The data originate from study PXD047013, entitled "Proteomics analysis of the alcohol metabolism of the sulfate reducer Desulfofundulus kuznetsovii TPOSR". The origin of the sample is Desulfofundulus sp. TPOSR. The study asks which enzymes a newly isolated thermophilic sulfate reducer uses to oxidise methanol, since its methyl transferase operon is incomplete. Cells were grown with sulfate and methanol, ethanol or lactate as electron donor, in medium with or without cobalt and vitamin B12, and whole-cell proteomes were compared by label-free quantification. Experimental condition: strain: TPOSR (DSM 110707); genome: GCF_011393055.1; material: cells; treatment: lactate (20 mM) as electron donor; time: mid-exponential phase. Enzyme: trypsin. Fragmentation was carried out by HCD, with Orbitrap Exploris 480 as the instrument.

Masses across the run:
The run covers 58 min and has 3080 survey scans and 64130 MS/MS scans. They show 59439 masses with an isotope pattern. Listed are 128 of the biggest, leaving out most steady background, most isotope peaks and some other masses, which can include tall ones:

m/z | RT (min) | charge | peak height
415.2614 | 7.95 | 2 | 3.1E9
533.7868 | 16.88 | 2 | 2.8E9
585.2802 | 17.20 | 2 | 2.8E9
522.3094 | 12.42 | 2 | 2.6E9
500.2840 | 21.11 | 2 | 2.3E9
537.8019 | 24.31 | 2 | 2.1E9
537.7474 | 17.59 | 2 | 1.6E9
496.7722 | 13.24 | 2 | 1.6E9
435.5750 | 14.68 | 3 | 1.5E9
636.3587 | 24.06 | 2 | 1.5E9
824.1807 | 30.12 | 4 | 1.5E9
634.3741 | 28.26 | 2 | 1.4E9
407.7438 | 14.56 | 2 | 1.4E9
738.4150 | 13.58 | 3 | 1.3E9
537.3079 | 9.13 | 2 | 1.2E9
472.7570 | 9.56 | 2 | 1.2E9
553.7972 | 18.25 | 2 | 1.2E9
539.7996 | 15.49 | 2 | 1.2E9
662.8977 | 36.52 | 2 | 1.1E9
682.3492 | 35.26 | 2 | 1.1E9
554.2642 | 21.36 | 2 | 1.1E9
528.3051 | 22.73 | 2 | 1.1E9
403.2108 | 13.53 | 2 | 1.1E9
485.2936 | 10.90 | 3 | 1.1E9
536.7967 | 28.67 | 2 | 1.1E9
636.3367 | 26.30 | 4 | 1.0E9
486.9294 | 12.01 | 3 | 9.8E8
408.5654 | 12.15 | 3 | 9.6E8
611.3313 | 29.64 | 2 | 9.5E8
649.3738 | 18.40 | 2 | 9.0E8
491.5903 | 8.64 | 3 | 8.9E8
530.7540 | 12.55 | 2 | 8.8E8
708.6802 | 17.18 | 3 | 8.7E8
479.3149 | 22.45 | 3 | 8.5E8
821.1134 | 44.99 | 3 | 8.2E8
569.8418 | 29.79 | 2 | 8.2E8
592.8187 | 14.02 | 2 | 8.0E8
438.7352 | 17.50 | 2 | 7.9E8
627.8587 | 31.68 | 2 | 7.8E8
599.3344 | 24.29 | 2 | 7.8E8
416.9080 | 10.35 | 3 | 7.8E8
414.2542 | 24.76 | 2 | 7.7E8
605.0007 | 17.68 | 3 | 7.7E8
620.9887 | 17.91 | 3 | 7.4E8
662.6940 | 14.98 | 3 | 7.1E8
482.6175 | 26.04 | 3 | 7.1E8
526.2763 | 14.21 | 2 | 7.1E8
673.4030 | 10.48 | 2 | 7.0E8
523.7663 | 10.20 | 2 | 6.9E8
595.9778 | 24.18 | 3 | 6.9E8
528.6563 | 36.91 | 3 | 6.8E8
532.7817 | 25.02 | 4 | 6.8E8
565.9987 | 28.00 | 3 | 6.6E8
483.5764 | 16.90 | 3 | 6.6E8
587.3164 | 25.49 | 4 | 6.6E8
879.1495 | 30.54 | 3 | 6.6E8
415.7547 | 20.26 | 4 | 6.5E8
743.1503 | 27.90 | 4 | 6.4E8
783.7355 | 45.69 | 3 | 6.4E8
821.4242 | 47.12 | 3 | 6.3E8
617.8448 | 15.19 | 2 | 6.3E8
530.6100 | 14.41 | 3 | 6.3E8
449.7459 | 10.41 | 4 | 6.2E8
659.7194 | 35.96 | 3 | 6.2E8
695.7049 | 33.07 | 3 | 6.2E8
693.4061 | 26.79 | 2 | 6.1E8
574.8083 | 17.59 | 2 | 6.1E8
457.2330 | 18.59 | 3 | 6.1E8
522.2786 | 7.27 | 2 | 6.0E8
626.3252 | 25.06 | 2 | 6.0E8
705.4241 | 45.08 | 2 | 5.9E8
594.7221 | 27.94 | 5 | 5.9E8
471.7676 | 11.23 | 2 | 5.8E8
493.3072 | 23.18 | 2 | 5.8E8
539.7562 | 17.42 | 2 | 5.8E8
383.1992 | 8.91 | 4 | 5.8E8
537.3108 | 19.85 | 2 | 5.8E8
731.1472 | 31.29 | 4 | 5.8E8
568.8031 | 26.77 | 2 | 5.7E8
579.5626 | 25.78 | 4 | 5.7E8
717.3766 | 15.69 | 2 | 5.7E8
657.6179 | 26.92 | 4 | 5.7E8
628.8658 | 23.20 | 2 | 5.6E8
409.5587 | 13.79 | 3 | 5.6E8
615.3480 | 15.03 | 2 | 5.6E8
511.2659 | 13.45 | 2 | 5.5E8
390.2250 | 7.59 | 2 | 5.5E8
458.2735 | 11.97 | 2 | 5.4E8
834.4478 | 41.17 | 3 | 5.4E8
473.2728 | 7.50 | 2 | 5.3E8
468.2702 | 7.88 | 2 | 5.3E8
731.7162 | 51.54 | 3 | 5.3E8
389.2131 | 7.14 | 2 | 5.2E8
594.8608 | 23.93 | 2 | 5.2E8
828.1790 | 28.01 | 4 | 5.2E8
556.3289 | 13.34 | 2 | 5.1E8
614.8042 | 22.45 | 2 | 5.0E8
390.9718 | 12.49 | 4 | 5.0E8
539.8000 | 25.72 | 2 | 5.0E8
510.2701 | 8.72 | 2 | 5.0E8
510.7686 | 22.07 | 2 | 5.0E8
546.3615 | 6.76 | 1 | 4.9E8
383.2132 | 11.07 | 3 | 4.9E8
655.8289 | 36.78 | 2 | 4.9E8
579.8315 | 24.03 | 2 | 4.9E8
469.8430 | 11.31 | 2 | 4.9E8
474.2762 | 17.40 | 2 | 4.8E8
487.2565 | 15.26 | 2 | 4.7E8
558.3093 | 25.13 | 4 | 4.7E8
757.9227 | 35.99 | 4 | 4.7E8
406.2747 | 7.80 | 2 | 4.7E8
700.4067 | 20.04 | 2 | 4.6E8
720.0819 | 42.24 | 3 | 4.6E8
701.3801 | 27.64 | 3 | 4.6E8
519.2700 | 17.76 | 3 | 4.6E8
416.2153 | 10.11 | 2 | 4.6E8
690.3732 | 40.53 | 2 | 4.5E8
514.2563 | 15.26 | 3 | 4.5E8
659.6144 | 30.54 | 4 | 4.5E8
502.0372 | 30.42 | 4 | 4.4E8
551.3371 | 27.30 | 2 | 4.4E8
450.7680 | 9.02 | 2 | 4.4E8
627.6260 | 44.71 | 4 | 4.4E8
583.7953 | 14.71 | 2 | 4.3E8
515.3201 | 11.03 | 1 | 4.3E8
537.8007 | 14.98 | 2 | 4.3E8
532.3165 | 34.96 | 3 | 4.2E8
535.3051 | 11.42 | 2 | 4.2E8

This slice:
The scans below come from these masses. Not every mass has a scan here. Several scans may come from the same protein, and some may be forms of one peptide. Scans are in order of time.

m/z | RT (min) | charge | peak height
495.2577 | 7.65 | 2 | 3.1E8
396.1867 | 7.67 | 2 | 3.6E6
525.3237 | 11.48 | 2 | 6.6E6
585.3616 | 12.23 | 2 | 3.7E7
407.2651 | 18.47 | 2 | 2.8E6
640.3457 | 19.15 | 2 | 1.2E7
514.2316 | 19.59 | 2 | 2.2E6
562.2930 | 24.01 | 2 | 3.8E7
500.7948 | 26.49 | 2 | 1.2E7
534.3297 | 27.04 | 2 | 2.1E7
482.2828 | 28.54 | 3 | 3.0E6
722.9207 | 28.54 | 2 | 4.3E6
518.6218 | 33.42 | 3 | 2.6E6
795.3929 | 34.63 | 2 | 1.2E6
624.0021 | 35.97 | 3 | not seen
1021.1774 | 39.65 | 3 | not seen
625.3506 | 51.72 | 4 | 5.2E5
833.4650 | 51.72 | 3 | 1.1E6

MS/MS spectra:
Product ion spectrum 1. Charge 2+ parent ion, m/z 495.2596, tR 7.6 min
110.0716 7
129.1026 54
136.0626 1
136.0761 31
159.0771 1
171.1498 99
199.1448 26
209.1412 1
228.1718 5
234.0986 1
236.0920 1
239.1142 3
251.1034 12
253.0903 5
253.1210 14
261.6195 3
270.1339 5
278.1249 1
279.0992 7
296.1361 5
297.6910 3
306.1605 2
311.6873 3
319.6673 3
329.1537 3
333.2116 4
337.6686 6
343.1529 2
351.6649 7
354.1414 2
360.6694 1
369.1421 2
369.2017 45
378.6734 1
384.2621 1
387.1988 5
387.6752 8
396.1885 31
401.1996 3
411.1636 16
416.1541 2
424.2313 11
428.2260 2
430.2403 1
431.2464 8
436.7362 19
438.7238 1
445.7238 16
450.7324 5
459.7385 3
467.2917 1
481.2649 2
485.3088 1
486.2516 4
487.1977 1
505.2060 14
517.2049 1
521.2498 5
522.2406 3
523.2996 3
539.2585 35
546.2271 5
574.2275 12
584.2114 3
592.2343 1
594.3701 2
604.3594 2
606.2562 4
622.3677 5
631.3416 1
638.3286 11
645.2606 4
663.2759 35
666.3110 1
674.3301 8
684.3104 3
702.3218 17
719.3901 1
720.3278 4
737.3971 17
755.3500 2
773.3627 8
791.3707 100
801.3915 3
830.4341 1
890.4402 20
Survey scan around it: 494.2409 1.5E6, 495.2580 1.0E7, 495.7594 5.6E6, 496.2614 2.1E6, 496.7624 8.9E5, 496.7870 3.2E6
Possible sequences: {"VVKGTHDYA": 0.99}
Protein: CGGC domain-containing protein (GFC01_06435, A0A6N7IQV6, Desulfofundulus thermobenzoicus)
Peak labels: 253.12 [y2] | 505.21 [y4] | 606.26 [y5] | 663.28 [y6] | 791.37 [y7] | 396.19 [y7^2] | 890.44 [y8] | 445.72 [y8^2] | 199.14 [b2] | 384.26 [b4] | 485.31 [b5] | 622.37 [b6] | 311.69 [b6^2] | 737.40 [b7] | 369.20 [b7^2] | 450.73 [b8^2] | 487.20 [y4-H2O] | 645.26 [y6-H2O] | 773.36 [y7-H2O] | 387.68 [y7-NH3^2] | 604.36 [b6-H2O] | 719.39 [b7-H2O] | 171.15 [a2] | 594.37 [a6] | 486.25 [prec-H2O^2] | 159.08 [int. GT] | 228.17 [int. VK] | 239.11 [int. TH] | 251.10 [int. DY-CO] | 278.12 [int. GTH-H2O] | 279.10 [int. DY] | 296.14 [int. GTH] | 354.14 [int. THD] | 411.16 [int. GTHD] | 424.23 [int. KGTH] | 517.20 [int. THDY] | 110.07 [immonium H] | 136.08 [immonium Y]

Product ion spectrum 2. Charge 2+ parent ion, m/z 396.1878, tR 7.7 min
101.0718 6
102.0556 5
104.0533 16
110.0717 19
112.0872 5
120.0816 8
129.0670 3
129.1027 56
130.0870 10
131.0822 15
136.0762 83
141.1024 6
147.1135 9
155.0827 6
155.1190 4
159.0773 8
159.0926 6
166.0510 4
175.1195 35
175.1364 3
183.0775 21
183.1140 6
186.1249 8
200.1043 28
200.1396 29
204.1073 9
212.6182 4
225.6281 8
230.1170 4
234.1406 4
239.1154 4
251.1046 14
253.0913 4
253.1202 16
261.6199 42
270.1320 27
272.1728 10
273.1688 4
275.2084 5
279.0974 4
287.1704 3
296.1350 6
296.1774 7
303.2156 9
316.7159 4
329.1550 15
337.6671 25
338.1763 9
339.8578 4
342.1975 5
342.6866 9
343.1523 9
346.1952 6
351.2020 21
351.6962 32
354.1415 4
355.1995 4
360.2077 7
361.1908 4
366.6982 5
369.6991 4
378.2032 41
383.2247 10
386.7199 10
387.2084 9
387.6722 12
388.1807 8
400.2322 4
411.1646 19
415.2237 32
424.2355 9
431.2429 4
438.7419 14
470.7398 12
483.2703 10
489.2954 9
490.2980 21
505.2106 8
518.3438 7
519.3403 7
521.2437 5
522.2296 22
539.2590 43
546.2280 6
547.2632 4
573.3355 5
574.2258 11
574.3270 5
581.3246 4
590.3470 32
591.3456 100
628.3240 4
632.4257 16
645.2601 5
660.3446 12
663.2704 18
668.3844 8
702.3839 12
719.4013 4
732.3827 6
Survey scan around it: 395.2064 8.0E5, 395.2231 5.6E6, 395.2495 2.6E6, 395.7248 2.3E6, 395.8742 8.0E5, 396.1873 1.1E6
Against scan 1, the neutral mass is about 198.14 Da lighter. The two peak together, so the shorter may have broken off the longer in the ion source. Shared peaks include that scan's y2, y4 and y6. Shifted by that mass, divided by the ion's charge: that scan's b4 to 186.12 (b2 here), b5 to 287.17 (b3 here), b6 to 424.24 (b4 here), b6^2 to 212.62 (b4^2 here), b7 to 539.26 (b5 here).
Possible sequences: {"KGTHDYA": 0.90}
Protein: CGGC domain-containing protein (GFC01_06435, A0A6N7IQV6, Desulfofundulus thermobenzoicus)
Peak labels: 253.12 [y2] | 505.21 [y4] | 663.27 [y6] | 186.12 [b2] | 287.17 [b3] | 424.24 [b4] | 212.62 [b4^2] | 539.26 [b5] | 270.13 [b5^2] | 645.26 [y6-H2O] | 204.11 [b4-NH3^2] | 521.24 [b5-H2O] | 522.23 [b5-NH3] | 261.62 [b5-NH3^2] | 343.15 [b6-NH3^2] | 387.67 [prec-NH3^2] | 296.14 [int. GTH] | 354.14 [int. THD] | 411.16 [int. GTHD] | 110.07 [immonium H] | 136.08 [immonium Y]

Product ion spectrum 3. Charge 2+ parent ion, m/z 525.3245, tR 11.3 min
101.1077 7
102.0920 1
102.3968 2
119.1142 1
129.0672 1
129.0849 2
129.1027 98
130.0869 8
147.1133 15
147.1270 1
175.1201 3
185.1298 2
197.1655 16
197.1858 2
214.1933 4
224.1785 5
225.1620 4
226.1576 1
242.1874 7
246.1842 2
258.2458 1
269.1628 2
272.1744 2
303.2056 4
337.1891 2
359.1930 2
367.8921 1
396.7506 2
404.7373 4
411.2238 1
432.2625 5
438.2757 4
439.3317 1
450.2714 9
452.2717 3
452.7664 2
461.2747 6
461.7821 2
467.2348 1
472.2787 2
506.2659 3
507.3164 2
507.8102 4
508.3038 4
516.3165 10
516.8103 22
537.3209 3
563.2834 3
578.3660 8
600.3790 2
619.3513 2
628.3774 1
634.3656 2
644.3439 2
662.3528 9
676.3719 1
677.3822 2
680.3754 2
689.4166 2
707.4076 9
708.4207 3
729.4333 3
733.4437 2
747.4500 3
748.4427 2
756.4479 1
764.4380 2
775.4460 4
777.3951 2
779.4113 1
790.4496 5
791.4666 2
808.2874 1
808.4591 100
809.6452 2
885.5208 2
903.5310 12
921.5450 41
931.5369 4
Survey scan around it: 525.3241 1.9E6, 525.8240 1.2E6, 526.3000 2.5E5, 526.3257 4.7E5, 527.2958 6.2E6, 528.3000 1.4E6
Possible sequences: {"KITEKFGVK": 0.99}
Protein: CGGC domain-containing protein (GFC01_06435, A0A6N7IQV6, Desulfofundulus thermobenzoicus)
Peak labels: 147.11 [y1] | 246.18 [y2] | 303.21 [y3] | 450.27 [y4] | 578.37 [y5] | 707.41 [y6] | 808.46 [y7] | 404.74 [y7^2] | 921.55 [y8] | 461.27 [y8^2] | 242.19 [b2] | 472.28 [b4] | 600.38 [b5] | 747.45 [b6] | 903.53 [b8] | 452.27 [b8^2] | 129.10 [y1-H2O] | 130.09 [y1-NH3] | 432.26 [y4-H2O] | 790.45 [y7-H2O] | 452.77 [y8-NH3^2] | 224.18 [b2-H2O] | 225.16 [b2-NH3] | 729.43 [b6-H2O] | 885.52 [b8-H2O] | 101.11 [a1] | 214.19 [a2] | 516.32 [prec-H2O^2] | 516.81 [prec-NH3^2] | 359.19 [int. TEK] | 506.27 [int. TEKF]

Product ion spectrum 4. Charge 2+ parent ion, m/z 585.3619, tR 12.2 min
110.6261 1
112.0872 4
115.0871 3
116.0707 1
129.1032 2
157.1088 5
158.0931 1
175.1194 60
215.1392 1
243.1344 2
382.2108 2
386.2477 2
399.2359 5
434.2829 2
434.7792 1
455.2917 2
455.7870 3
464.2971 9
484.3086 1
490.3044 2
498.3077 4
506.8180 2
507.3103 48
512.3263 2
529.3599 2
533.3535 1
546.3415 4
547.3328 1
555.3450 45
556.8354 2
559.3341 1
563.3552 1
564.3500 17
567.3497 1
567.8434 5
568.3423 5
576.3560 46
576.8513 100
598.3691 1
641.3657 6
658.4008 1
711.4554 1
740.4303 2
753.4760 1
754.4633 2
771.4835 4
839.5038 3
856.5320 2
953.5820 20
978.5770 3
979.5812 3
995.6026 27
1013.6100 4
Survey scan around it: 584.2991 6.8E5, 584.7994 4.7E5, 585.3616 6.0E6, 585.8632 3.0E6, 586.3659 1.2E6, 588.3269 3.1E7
Possible sequences: not identified

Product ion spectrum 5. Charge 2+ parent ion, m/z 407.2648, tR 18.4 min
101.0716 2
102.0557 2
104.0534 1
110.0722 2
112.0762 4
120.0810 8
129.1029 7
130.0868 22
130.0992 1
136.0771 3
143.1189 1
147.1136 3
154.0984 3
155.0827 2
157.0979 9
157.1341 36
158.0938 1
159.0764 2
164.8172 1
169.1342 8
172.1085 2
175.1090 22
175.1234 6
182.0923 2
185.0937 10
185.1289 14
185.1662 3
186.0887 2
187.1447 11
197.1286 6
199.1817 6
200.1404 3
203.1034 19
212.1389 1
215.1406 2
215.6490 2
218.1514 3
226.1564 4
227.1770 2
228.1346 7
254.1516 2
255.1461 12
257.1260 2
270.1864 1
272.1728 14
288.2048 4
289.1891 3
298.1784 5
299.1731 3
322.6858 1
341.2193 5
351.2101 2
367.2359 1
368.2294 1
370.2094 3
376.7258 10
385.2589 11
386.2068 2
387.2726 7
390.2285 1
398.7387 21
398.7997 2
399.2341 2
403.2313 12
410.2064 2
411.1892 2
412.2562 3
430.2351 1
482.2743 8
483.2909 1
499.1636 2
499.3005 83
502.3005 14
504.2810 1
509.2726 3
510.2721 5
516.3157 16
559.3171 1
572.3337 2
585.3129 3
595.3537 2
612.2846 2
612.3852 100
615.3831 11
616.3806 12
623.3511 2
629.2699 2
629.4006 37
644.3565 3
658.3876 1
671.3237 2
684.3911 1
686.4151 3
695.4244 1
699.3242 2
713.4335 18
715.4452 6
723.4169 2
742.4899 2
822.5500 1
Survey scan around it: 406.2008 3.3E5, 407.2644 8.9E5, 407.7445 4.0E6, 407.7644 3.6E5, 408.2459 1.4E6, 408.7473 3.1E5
Possible sequences: {"ALLINAAK": 0.98}
Protein: Glycerol-3-phosphate dehydrogenase [NAD(P)+] (gpsA, A0A1M6HIE7, Desulfofundulus thermosubterraneus)
Peak labels: 147.11 [y1] | 218.15 [y2] | 289.19 [y3] | 403.23 [y4] | 516.32 [y5] | 629.40 [y6] | 742.49 [y7] | 185.13 [b2] | 129.10 [y1-H2O] | 130.09 [y1-NH3] | 200.14 [y2-H2O] | 386.21 [y4-NH3] | 157.13 [a2] | 257.13 [int. NAA] | 299.17 [int. INA] | 341.22 [int. LIN] | 370.21 [int. INAA] | 412.26 [int. LINA]

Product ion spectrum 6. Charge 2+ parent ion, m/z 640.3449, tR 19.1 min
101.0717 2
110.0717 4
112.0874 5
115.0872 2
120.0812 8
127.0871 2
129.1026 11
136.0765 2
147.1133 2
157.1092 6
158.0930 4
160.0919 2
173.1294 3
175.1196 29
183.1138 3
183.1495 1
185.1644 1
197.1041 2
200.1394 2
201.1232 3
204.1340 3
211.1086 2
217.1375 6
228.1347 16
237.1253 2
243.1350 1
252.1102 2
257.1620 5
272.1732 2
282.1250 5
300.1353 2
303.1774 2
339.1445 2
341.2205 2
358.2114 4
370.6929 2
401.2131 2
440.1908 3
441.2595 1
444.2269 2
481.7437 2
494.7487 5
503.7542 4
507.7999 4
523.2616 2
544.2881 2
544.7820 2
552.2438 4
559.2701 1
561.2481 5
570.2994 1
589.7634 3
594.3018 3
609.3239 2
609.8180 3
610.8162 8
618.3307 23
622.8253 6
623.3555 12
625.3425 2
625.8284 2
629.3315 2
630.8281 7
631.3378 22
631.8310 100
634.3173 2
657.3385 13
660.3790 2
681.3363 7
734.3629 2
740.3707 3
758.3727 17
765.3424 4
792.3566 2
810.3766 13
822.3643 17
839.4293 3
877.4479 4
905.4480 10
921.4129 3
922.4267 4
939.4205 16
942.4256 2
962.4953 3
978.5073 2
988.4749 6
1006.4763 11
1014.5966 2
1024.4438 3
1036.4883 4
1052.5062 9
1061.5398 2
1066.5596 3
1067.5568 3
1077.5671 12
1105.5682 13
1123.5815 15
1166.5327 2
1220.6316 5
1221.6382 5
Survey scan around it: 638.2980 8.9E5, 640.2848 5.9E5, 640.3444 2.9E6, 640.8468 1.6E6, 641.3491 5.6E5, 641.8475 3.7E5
Possible sequences: {"RGGGLSETFTVR": 0.99}
Protein: Large ribosomal subunit protein bL19 (rplS, A0A1M6KV44, Desulfofundulus thermosubterraneus)
Peak labels: 175.12 [y1] | 623.36 [y5] | 839.43 [y7] | 1066.56 [y10] | 1123.58 [y11] | 441.26 [b5] | 657.34 [b7] | 905.45 [b9] | 503.75 [b10^2] | 1105.57 [b11] | 157.11 [y1-H2O] | 158.09 [y1-NH3] | 257.16 [y2-NH3] | 358.21 [y3-NH3] | 197.10 [b2-NH3] | 740.37 [b8-H2O] | 370.69 [b8-H2O^2] | 444.23 [b9-H2O^2] | 494.75 [b10-H2O^2] | 544.29 [b11-H2O^2] | 1077.57 [a11] | 631.34 [prec-H2O^2] | 631.83 [prec-NH3^2] | 173.13 [int. LS-CO] | 183.11 [int. LS-H2O] | 201.12 [int. LS] | 228.13 [int. GGL] | 112.09 [immonium R-NH3] | 120.08 [immonium F] | 1067.56 [y10 iso1]

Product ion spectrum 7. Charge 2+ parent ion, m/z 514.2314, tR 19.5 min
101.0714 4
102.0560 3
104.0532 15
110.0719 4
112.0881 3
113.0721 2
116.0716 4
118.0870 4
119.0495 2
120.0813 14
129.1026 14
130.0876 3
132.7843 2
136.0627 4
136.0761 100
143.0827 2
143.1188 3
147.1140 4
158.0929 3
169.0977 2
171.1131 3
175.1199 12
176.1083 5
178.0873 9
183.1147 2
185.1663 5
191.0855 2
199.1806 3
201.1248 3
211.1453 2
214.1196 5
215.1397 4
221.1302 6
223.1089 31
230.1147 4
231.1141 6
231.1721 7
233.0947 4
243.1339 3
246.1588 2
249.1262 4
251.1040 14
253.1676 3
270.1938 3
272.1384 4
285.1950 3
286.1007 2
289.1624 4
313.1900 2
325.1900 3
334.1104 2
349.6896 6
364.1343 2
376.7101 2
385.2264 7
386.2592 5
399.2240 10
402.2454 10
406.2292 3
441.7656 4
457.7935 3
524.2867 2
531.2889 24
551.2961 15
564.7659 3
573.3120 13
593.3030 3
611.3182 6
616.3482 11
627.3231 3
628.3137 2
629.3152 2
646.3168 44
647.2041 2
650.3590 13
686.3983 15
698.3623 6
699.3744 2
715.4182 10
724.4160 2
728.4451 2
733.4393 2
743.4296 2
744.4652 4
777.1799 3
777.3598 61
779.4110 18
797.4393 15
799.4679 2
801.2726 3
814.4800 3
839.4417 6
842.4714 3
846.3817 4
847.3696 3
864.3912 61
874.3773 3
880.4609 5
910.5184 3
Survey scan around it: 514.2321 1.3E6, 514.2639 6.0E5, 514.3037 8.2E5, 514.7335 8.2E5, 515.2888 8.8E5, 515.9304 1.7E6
Possible sequences: {"YSMDELNR": 0.99}
Protein: MerR family DNA-binding transcriptional regulator (GFC01_09980, A0A6N7IR93, Desulfofundulus thermobenzoicus)
Peak labels: 175.12 [y1] | 289.16 [y2] | 402.25 [y3] | 531.29 [y4] | 646.32 [y5] | 777.36 [y6] | 864.39 [y7] | 251.10 [b2] | 158.09 [y1-NH3] | 272.14 [y2-NH3] | 385.23 [y3-NH3] | 628.31 [y5-H2O] | 846.38 [y7-H2O] | 847.37 [y7-NH3] | 233.09 [b2-H2O] | 364.13 [b3-H2O] | 223.11 [a2] | 215.14 [int. EL-CO] | 243.13 [int. EL] | 334.11 [int. SMD] | 102.06 [immonium E] | 104.05 [immonium M] | 112.09 [immonium R-NH3] | 136.08 [immonium Y]

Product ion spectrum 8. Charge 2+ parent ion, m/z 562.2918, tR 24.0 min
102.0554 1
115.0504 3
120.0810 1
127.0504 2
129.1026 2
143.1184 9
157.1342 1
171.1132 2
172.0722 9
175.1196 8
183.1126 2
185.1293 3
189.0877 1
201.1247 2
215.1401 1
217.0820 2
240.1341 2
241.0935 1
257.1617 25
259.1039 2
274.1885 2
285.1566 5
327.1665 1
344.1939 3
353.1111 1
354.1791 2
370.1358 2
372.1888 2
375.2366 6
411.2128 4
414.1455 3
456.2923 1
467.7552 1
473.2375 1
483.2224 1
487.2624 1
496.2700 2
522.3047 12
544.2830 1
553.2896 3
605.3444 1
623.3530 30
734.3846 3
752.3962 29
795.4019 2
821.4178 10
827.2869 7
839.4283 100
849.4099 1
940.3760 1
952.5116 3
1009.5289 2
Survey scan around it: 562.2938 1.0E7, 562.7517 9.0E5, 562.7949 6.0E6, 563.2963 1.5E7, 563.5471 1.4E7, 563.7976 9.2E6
Relative to scan 6, the neutral mass is about 156.11 Da lighter. The peaks in common include that scan's y1, y5 and y7. Moved by the same mass: that scan's b5 to 285.16 (b4 here).
Possible sequences: {"GGGLSETFTVR": 0.99}
Protein: Large ribosomal subunit protein bL19 (rplS, A0A1M6KV44, Desulfofundulus thermosubterraneus)
Peak labels: 175.12 [y1] | 274.19 [y2] | 375.24 [y3] | 522.30 [y4] | 623.35 [y5] | 752.40 [y6] | 839.43 [y7] | 952.51 [y8] | 1009.53 [y9] | 115.05 [b2] | 172.07 [b3] | 285.16 [b4] | 372.19 [b5] | 257.16 [y2-NH3] | 605.34 [y5-H2O] | 734.38 [y6-H2O] | 821.42 [y7-H2O] | 411.21 [y7-H2O^2] | 467.76 [y8-H2O^2] | 496.27 [y9-H2O^2] | 354.18 [b5-H2O] | 483.22 [b6-H2O] | 344.19 [a5] | 553.29 [prec-H2O^2] | 143.12 [int. GL-CO] | 171.11 [int. GL] | 183.11 [int. LS-H2O] | 189.09 [int. SE-CO] | 201.12 [int. LS] | 217.08 [int. SE] | 102.06 [immonium E] | 120.08 [immonium F]

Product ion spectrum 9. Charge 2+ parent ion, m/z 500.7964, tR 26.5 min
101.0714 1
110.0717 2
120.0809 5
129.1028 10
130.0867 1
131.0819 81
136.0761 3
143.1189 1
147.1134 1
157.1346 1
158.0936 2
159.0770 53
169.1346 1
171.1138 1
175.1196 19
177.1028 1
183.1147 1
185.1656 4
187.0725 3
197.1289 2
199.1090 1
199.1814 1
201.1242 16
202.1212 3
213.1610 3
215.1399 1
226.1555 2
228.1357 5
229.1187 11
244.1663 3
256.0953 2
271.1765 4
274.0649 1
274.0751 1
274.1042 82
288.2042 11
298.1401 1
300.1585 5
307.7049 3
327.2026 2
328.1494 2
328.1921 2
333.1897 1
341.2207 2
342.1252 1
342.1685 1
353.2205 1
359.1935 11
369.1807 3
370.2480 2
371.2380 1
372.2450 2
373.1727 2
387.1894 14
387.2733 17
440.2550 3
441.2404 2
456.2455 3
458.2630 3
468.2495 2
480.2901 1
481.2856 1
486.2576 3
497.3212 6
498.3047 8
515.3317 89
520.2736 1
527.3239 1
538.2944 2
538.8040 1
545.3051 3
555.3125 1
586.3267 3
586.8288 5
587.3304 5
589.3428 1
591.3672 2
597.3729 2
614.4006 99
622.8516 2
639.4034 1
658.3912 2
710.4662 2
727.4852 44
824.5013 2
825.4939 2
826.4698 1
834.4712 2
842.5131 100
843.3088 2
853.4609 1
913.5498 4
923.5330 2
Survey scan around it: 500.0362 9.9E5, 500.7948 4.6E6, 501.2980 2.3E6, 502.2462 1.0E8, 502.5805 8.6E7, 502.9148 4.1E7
Possible sequences: {"SADLVQVLR": 0.99}
Protein: Uncharacterized protein (SAMN02745219_03494, A0A1M6MPL8, Desulfofundulus thermosubterraneus)
Peak labels: 175.12 [y1] | 288.20 [y2] | 387.27 [y3] | 515.33 [y4] | 614.40 [y5] | 307.70 [y5^2] | 727.49 [y6] | 842.51 [y7] | 913.55 [y8] | 159.08 [b2] | 274.10 [b3] | 387.19 [b4] | 486.26 [b5] | 826.47 [b8] | 158.09 [y1-NH3] | 271.18 [y2-NH3] | 370.25 [y3-NH3] | 497.32 [y4-H2O] | 498.30 [y4-NH3] | 597.37 [y5-NH3] | 824.50 [y7-H2O] | 825.49 [y7-NH3] | 256.10 [b3-H2O] | 369.18 [b4-H2O] | 468.25 [b5-H2O] | 131.08 [a2] | 359.19 [a4] | 458.26 [a5] | 185.17 [int. LV-CO] | 187.07 [int. AD] | 201.12 [int. DL-CO] | 213.16 [int. LV] | 228.14 [int. VQ] | 229.12 [int. DL] | 300.16 [int. ADL] | 327.20 [int. VQV] | 341.22 [int. LVQ] | 456.25 [int. DLVQ] | 101.07 [immonium Q]

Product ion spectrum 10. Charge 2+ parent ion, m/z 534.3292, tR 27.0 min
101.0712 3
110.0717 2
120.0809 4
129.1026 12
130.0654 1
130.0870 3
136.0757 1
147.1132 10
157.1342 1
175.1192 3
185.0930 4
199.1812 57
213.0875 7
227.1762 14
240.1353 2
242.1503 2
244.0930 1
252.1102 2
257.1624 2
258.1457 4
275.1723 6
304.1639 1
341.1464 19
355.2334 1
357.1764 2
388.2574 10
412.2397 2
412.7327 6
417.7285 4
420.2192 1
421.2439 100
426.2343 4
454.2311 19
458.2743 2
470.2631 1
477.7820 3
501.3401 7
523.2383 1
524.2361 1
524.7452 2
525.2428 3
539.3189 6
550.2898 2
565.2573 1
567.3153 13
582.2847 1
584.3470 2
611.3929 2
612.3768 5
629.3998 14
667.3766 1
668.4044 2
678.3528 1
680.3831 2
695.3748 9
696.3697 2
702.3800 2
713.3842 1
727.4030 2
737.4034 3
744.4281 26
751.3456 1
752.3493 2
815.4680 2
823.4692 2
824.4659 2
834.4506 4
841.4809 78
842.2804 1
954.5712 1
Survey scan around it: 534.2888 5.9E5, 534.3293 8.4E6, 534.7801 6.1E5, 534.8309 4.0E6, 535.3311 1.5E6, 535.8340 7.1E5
Possible sequences: {"LLPDQILQK": 0.99}
Protein: Uncharacterized protein (SAMN02745219_03494, A0A1M6MPL8, Desulfofundulus thermosubterraneus)
Peak labels: 147.11 [y1] | 275.17 [y2] | 388.26 [y3] | 501.34 [y4] | 629.40 [y5] | 744.43 [y6] | 841.48 [y7] | 421.24 [y7^2] | 954.57 [y8] | 477.78 [y8^2] | 227.18 [b2] | 567.32 [b5] | 129.10 [y1-H2O] | 130.09 [y1-NH3] | 257.16 [y2-H2O] | 258.15 [y2-NH3] | 612.38 [y5-NH3] | 727.40 [y6-NH3] | 823.47 [y7-H2O] | 412.24 [y7-H2O^2] | 412.73 [y7-NH3^2] | 550.29 [b5-NH3] | 199.18 [a2] | 539.32 [a5] | 185.09 [int. PD-CO] | 213.09 [int. PD] | 242.15 [int. QI] | 244.09 [int. DQ] | 341.15 [int. PDQ] | 355.23 [int. QIL] | 357.18 [int. DQI] | 454.23 [int. LPDQ] | 470.26 [int. DQIL] | 695.37 [int. PDQILQ] | 101.07 [immonium Q]

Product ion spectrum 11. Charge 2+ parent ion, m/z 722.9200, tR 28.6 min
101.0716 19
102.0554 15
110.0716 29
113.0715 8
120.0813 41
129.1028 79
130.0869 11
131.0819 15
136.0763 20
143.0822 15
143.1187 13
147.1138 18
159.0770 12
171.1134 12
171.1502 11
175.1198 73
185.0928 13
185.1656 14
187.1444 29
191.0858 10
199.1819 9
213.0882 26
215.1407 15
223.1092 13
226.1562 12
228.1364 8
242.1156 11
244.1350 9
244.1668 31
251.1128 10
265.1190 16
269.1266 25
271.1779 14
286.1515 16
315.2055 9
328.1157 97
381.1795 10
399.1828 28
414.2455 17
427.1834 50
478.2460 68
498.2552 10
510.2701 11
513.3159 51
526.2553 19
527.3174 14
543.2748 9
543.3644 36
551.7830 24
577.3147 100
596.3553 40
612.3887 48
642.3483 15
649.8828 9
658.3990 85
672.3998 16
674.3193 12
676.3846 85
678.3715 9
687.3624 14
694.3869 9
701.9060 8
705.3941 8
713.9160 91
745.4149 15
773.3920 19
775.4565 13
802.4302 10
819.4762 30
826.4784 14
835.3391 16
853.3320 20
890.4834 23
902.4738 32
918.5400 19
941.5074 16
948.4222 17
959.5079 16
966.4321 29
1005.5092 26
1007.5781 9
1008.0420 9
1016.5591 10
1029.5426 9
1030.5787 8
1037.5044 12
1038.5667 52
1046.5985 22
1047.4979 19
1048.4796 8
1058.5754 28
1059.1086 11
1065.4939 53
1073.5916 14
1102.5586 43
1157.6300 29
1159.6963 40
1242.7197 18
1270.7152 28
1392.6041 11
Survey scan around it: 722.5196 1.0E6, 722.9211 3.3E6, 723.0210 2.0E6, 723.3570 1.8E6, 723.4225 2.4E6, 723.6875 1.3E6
Possible sequences: {"ERIQVFEGVVIR": 0.99}
Protein: Large ribosomal subunit protein bL19 (rplS, A0A1M6KV44, Desulfofundulus thermosubterraneus)
Peak labels: 175.12 [y1] | 543.36 [y5] | 672.40 [y6] | 819.48 [y7] | 918.54 [y8] | 1046.60 [y9] | 1159.70 [y10] | 658.40 [y11^2] | 286.15 [b2] | 902.47 [b7] | 959.51 [b8] | 1058.58 [b9] | 1157.63 [b10] | 1270.72 [b11] | 271.18 [y2-NH3] | 802.43 [y7-NH3] | 649.88 [y11-NH3^2] | 269.13 [b2-NH3] | 510.27 [b4-NH3] | 102.06 [a1] | 1242.72 [a11] | 713.92 [prec-H2O^2] | 101.07 [immonium Q] | 120.08 [immonium F]
Apparently also in the isolation window: EYMDKGELVPDDVVVGM(ox)VR (3+), giving 478.25 [y4] | 577.31 [y5] | 676.38 [y6] | 775.46 [y7] | 890.48 [y8] | 966.43 [b8] | 1005.51 [y9] | 1065.49 [b9] | 1102.56 [y10] | 1392.60 [b12]

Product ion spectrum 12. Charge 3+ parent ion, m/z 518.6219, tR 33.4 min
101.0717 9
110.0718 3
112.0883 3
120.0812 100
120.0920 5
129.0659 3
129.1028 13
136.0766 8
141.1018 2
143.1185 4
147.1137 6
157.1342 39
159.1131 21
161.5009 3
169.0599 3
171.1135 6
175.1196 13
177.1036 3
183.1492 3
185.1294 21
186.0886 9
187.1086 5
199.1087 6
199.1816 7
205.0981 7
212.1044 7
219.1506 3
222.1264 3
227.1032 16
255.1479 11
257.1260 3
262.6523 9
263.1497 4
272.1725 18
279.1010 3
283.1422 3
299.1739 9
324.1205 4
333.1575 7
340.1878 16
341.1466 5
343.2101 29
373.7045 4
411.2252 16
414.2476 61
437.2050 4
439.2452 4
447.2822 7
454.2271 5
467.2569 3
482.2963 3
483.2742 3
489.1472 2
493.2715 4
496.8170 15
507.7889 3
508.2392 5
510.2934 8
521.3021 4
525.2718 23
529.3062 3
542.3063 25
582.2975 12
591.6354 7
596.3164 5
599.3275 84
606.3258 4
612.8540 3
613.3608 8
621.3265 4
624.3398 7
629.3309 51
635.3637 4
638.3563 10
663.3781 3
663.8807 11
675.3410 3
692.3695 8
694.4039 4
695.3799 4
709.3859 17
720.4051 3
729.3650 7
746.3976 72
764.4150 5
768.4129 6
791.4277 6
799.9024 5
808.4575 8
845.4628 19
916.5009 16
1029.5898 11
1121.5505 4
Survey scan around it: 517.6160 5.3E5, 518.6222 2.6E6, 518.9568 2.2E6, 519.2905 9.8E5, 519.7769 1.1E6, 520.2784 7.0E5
Possible sequences: {"ALNPELAVFGQAAPR": 0.99}
Protein: Glutamate racemase (murI, A0A1M6J020, Desulfofundulus thermosubterraneus)
Peak labels: 175.12 [y1] | 272.17 [y2] | 343.21 [y3] | 414.25 [y4] | 542.31 [y5] | 599.33 [y6] | 746.40 [y7] | 373.70 [y7^2] | 845.46 [y8] | 916.50 [y9] | 1029.59 [y10] | 185.13 [b2] | 299.17 [b3] | 525.27 [b5] | 638.36 [b6] | 709.39 [b7] | 808.46 [b8] | 255.15 [y2-NH3] | 582.30 [y6-NH3] | 729.37 [y7-NH3] | 508.24 [b5-NH3] | 621.33 [b6-NH3] | 692.37 [b7-NH3] | 791.43 [b8-NH3] | 157.13 [a2] | 143.12 [int. AV-CO] | 171.11 [int. AV] | 177.10 [int. FG-CO] | 186.09 [int. GQ] | 199.11 [int. PE-CO] | 205.10 [int. FG] | 212.10 [int. NP] | 227.10 [int. PE] | 257.13 [int. GQA] | 333.16 [int. FGQ] | 340.19 [int. PEL] | 341.15 [int. NPE] | 411.23 [int. PELA] | 510.29 [int. PELAV] | 101.07 [immonium Q] | 112.09 [immonium R-NH3] | 120.08 [immonium F]

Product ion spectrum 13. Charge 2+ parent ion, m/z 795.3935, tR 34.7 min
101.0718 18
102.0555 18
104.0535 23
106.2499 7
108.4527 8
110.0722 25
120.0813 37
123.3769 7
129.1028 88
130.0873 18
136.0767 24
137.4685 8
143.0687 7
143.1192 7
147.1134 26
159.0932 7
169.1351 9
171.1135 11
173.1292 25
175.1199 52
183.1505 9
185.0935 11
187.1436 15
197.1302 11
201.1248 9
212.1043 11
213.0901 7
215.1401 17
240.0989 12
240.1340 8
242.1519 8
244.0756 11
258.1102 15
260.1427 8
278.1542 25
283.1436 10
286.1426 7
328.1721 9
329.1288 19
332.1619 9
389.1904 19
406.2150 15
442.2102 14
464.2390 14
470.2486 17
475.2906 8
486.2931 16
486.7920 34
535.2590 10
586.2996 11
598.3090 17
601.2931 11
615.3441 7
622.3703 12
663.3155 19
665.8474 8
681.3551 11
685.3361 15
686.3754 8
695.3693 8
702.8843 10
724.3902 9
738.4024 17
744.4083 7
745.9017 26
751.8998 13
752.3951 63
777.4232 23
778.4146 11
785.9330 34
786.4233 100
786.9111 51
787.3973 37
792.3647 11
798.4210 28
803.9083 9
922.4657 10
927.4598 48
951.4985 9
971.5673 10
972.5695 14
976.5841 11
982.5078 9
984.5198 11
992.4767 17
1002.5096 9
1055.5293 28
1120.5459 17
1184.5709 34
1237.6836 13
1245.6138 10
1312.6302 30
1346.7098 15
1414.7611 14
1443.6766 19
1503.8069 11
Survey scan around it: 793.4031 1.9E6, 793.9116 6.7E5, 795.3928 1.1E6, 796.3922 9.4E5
Possible sequences: unidentified

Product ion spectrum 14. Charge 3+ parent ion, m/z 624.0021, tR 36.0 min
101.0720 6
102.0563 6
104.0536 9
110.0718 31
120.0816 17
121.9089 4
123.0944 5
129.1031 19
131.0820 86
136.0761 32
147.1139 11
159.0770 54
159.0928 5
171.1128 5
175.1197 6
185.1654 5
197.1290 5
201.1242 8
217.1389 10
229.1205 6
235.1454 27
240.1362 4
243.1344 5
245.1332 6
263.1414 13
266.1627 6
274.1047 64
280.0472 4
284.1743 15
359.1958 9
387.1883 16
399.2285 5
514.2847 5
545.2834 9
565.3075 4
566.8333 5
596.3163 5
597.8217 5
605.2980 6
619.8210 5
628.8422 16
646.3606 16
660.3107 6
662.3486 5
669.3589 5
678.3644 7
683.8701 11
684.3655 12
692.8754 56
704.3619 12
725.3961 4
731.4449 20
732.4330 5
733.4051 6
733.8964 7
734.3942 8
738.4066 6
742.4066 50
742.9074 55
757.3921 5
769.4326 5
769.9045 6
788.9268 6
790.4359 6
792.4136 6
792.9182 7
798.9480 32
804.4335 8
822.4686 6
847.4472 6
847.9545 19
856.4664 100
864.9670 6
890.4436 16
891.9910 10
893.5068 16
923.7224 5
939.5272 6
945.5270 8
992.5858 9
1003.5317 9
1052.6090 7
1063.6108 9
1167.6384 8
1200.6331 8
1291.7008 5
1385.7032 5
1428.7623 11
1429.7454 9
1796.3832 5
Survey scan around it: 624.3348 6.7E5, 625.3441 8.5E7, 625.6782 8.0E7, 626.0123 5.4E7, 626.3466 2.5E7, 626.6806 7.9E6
Against scan 9, the neutral mass is about 869.41 Da heavier. Shared peaks include scan 9's b2, b3 and b4. Moved by the same mass, divided by the ion's charge: scan 9's y5^2 to 742.41 (y12^2 here).
Possible sequences: {"SADLVQVLREVDNFHK": 0.99}
Protein: Uncharacterized protein (SAMN02745219_03494, A0A1M6MPL8, Desulfofundulus thermosubterraneus)
Peak labels: 147.11 [y1] | 284.17 [y2] | 545.28 [y4] | 660.31 [y5] | 628.84 [y10^2] | 692.88 [y11^2] | 742.41 [y12^2] | 798.95 [y13^2] | 856.47 [y14^2] | 891.99 [y15^2] | 159.08 [b2] | 274.10 [b3] | 387.19 [b4] | 129.10 [y1-H2O] | 266.16 [y2-H2O] | 683.87 [y11-H2O^2] | 684.37 [y11-NH3^2] | 733.41 [y12-H2O^2] | 733.90 [y12-NH3^2] | 790.44 [y13-NH3^2] | 847.45 [y14-H2O^2] | 847.95 [y14-NH3^2] | 131.08 [a2] | 359.20 [a4] | 201.12 [int. DL-CO] | 229.12 [int. DL] | 399.23 [int. ADLV] | 101.07 [immonium Q] | 102.06 [immonium E] | 110.07 [immonium H] | 120.08 [immonium F] | 734.39 [y12-NH3^2 iso1] | 742.91 [y12^2 iso1]

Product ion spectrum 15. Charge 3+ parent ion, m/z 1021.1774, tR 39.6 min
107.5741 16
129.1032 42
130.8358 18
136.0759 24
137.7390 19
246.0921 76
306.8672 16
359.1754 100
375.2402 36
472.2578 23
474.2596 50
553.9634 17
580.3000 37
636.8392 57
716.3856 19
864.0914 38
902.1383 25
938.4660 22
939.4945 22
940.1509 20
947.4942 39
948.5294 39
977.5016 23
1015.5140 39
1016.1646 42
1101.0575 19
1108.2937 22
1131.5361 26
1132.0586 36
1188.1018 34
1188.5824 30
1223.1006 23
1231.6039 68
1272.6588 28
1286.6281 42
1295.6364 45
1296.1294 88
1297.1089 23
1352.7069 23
Possible sequences: {"MNLIQSLEQEQMKTDIPDFRPGDTVR": 0.90}
Protein: Large ribosomal subunit protein bL19 (rplS, A0A1M6KV44, Desulfofundulus thermosubterraneus)
Peak labels: 375.24 [y3] | 947.49 [y8] | 474.26 [y8^2] | 580.30 [y10^2] | 1272.66 [y11] | 636.84 [y11^2] | 938.47 [y16^2] | 1188.10 [y20^2] | 1231.60 [y21^2] | 1295.64 [y22^2] | 977.50 [y25^3] | 246.09 [b2] | 359.18 [b3] | 472.26 [b4] | 1131.54 [b19^2] | 1286.63 [b22^2] | 1223.10 [y21-NH3^2] | 1015.51 [prec-NH3^3] | 1296.13 [y22^2 iso1]

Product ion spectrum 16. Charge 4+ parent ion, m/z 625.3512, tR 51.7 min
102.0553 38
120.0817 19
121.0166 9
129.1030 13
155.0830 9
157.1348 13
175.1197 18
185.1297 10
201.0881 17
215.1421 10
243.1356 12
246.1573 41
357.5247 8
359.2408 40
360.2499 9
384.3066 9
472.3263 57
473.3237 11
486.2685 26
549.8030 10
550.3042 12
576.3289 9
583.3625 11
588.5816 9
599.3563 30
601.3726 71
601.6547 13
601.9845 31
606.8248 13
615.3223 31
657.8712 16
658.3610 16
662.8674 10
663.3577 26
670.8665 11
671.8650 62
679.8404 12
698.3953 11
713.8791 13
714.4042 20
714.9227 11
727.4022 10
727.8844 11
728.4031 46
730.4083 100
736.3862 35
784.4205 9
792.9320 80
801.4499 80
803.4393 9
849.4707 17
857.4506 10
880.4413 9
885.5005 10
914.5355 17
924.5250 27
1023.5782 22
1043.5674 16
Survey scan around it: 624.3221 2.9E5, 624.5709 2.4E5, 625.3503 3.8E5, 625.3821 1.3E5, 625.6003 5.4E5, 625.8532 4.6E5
Possible sequences: {"RLTDIKNQEMLIEIAEELLAR": 0.99}
Protein: Uncharacterized protein (SAMN02745219_03494, A0A1M6MPL8, Desulfofundulus thermosubterraneus)
Peak labels: 175.12 [y1] | 246.16 [y2] | 359.24 [y3] | 472.33 [y4] | 601.37 [y5] | 730.41 [y6] | 801.45 [y7] | 914.54 [y8] | 1043.57 [y9] | 486.27 [b4] | 599.36 [b5] | 549.80 [b9^2] | 615.32 [b10^2] | 671.87 [b11^2] | 728.40 [b12^2] | 792.93 [b13^2] | 849.47 [b14^2] | 583.36 [y5-H2O] | 784.42 [y7-NH3] | 662.87 [b11-H2O^2] | 663.36 [b11-NH3^2] | 157.13 [int. IA-CO] | 185.13 [int. IA] | 201.09 [int. AE] | 215.14 [int. LT] | 243.14 [int. IE] | 102.06 [immonium E] | 550.30 [b9^2 iso1]

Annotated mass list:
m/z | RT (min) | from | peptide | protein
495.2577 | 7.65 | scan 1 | VVKGTHDYA | CGGC domain-containing protein (A0A6N7IQV6)
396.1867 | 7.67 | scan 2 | KGTHDYA | CGGC domain-containing protein (A0A6N7IQV6)
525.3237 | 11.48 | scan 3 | KITEKFGVK | CGGC domain-containing protein (A0A6N7IQV6)
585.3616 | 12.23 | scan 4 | unlabelled | -
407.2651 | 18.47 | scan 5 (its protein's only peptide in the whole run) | ALLINAAK | gpsA (rests on one peptide)
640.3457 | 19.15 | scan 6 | RGGGLSETFTVR | rplS
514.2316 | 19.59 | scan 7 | YSMDELNR | MerR family DNA-binding transcriptional regulator (A0A6N7IR93)
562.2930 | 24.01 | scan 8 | GGGLSETFTVR | rplS
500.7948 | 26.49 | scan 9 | SADLVQVLR | Uncharacterized protein (A0A1M6MPL8)
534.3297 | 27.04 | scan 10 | LLPDQILQK | Uncharacterized protein (A0A1M6MPL8)
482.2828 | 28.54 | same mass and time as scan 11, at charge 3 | ERIQVFEGVVIR | rplS
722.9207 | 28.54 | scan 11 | ERIQVFEGVVIR | rplS
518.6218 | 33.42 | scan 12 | ALNPELAVFGQAAPR | murI
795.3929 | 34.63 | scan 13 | unlabelled | -
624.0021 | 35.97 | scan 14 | SADLVQVLREVDNFHK | Uncharacterized protein (A0A1M6MPL8)
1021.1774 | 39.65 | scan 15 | MNLIQSLEQEQMKTDIPDFRPGDTVR | rplS
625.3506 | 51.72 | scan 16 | RLTDIKNQEMLIEIAEELLAR | Uncharacterized protein (A0A1M6MPL8)
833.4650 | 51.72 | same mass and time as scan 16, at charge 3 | RLTDIKNQEMLIEIAEELLAR | Uncharacterized protein (A0A1M6MPL8)

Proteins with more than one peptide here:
- Scans 1, 2 and 3: 3 peptides of CGGC domain-containing protein (GFC01_06435, A0A6N7IQV6, Desulfofundulus thermobenzoicus). These scans cover residues 96-113 of its 113 residues.
- Scans 6, 8, 11 and 15: 4 peptides of Large ribosomal subunit protein bL19 (rplS, A0A1M6KV44, Desulfofundulus thermosubterraneus). These scans cover residues 1-26, 37-48 and 50-61 of its 113 residues.
- Scans 9, 10, 14 and 16: 4 peptides of Uncharacterized protein (SAMN02745219_03494, A0A1M6MPL8, Desulfofundulus thermosubterraneus). These scans cover residues 2-17, 137-145 and 180-200 of its 200 residues.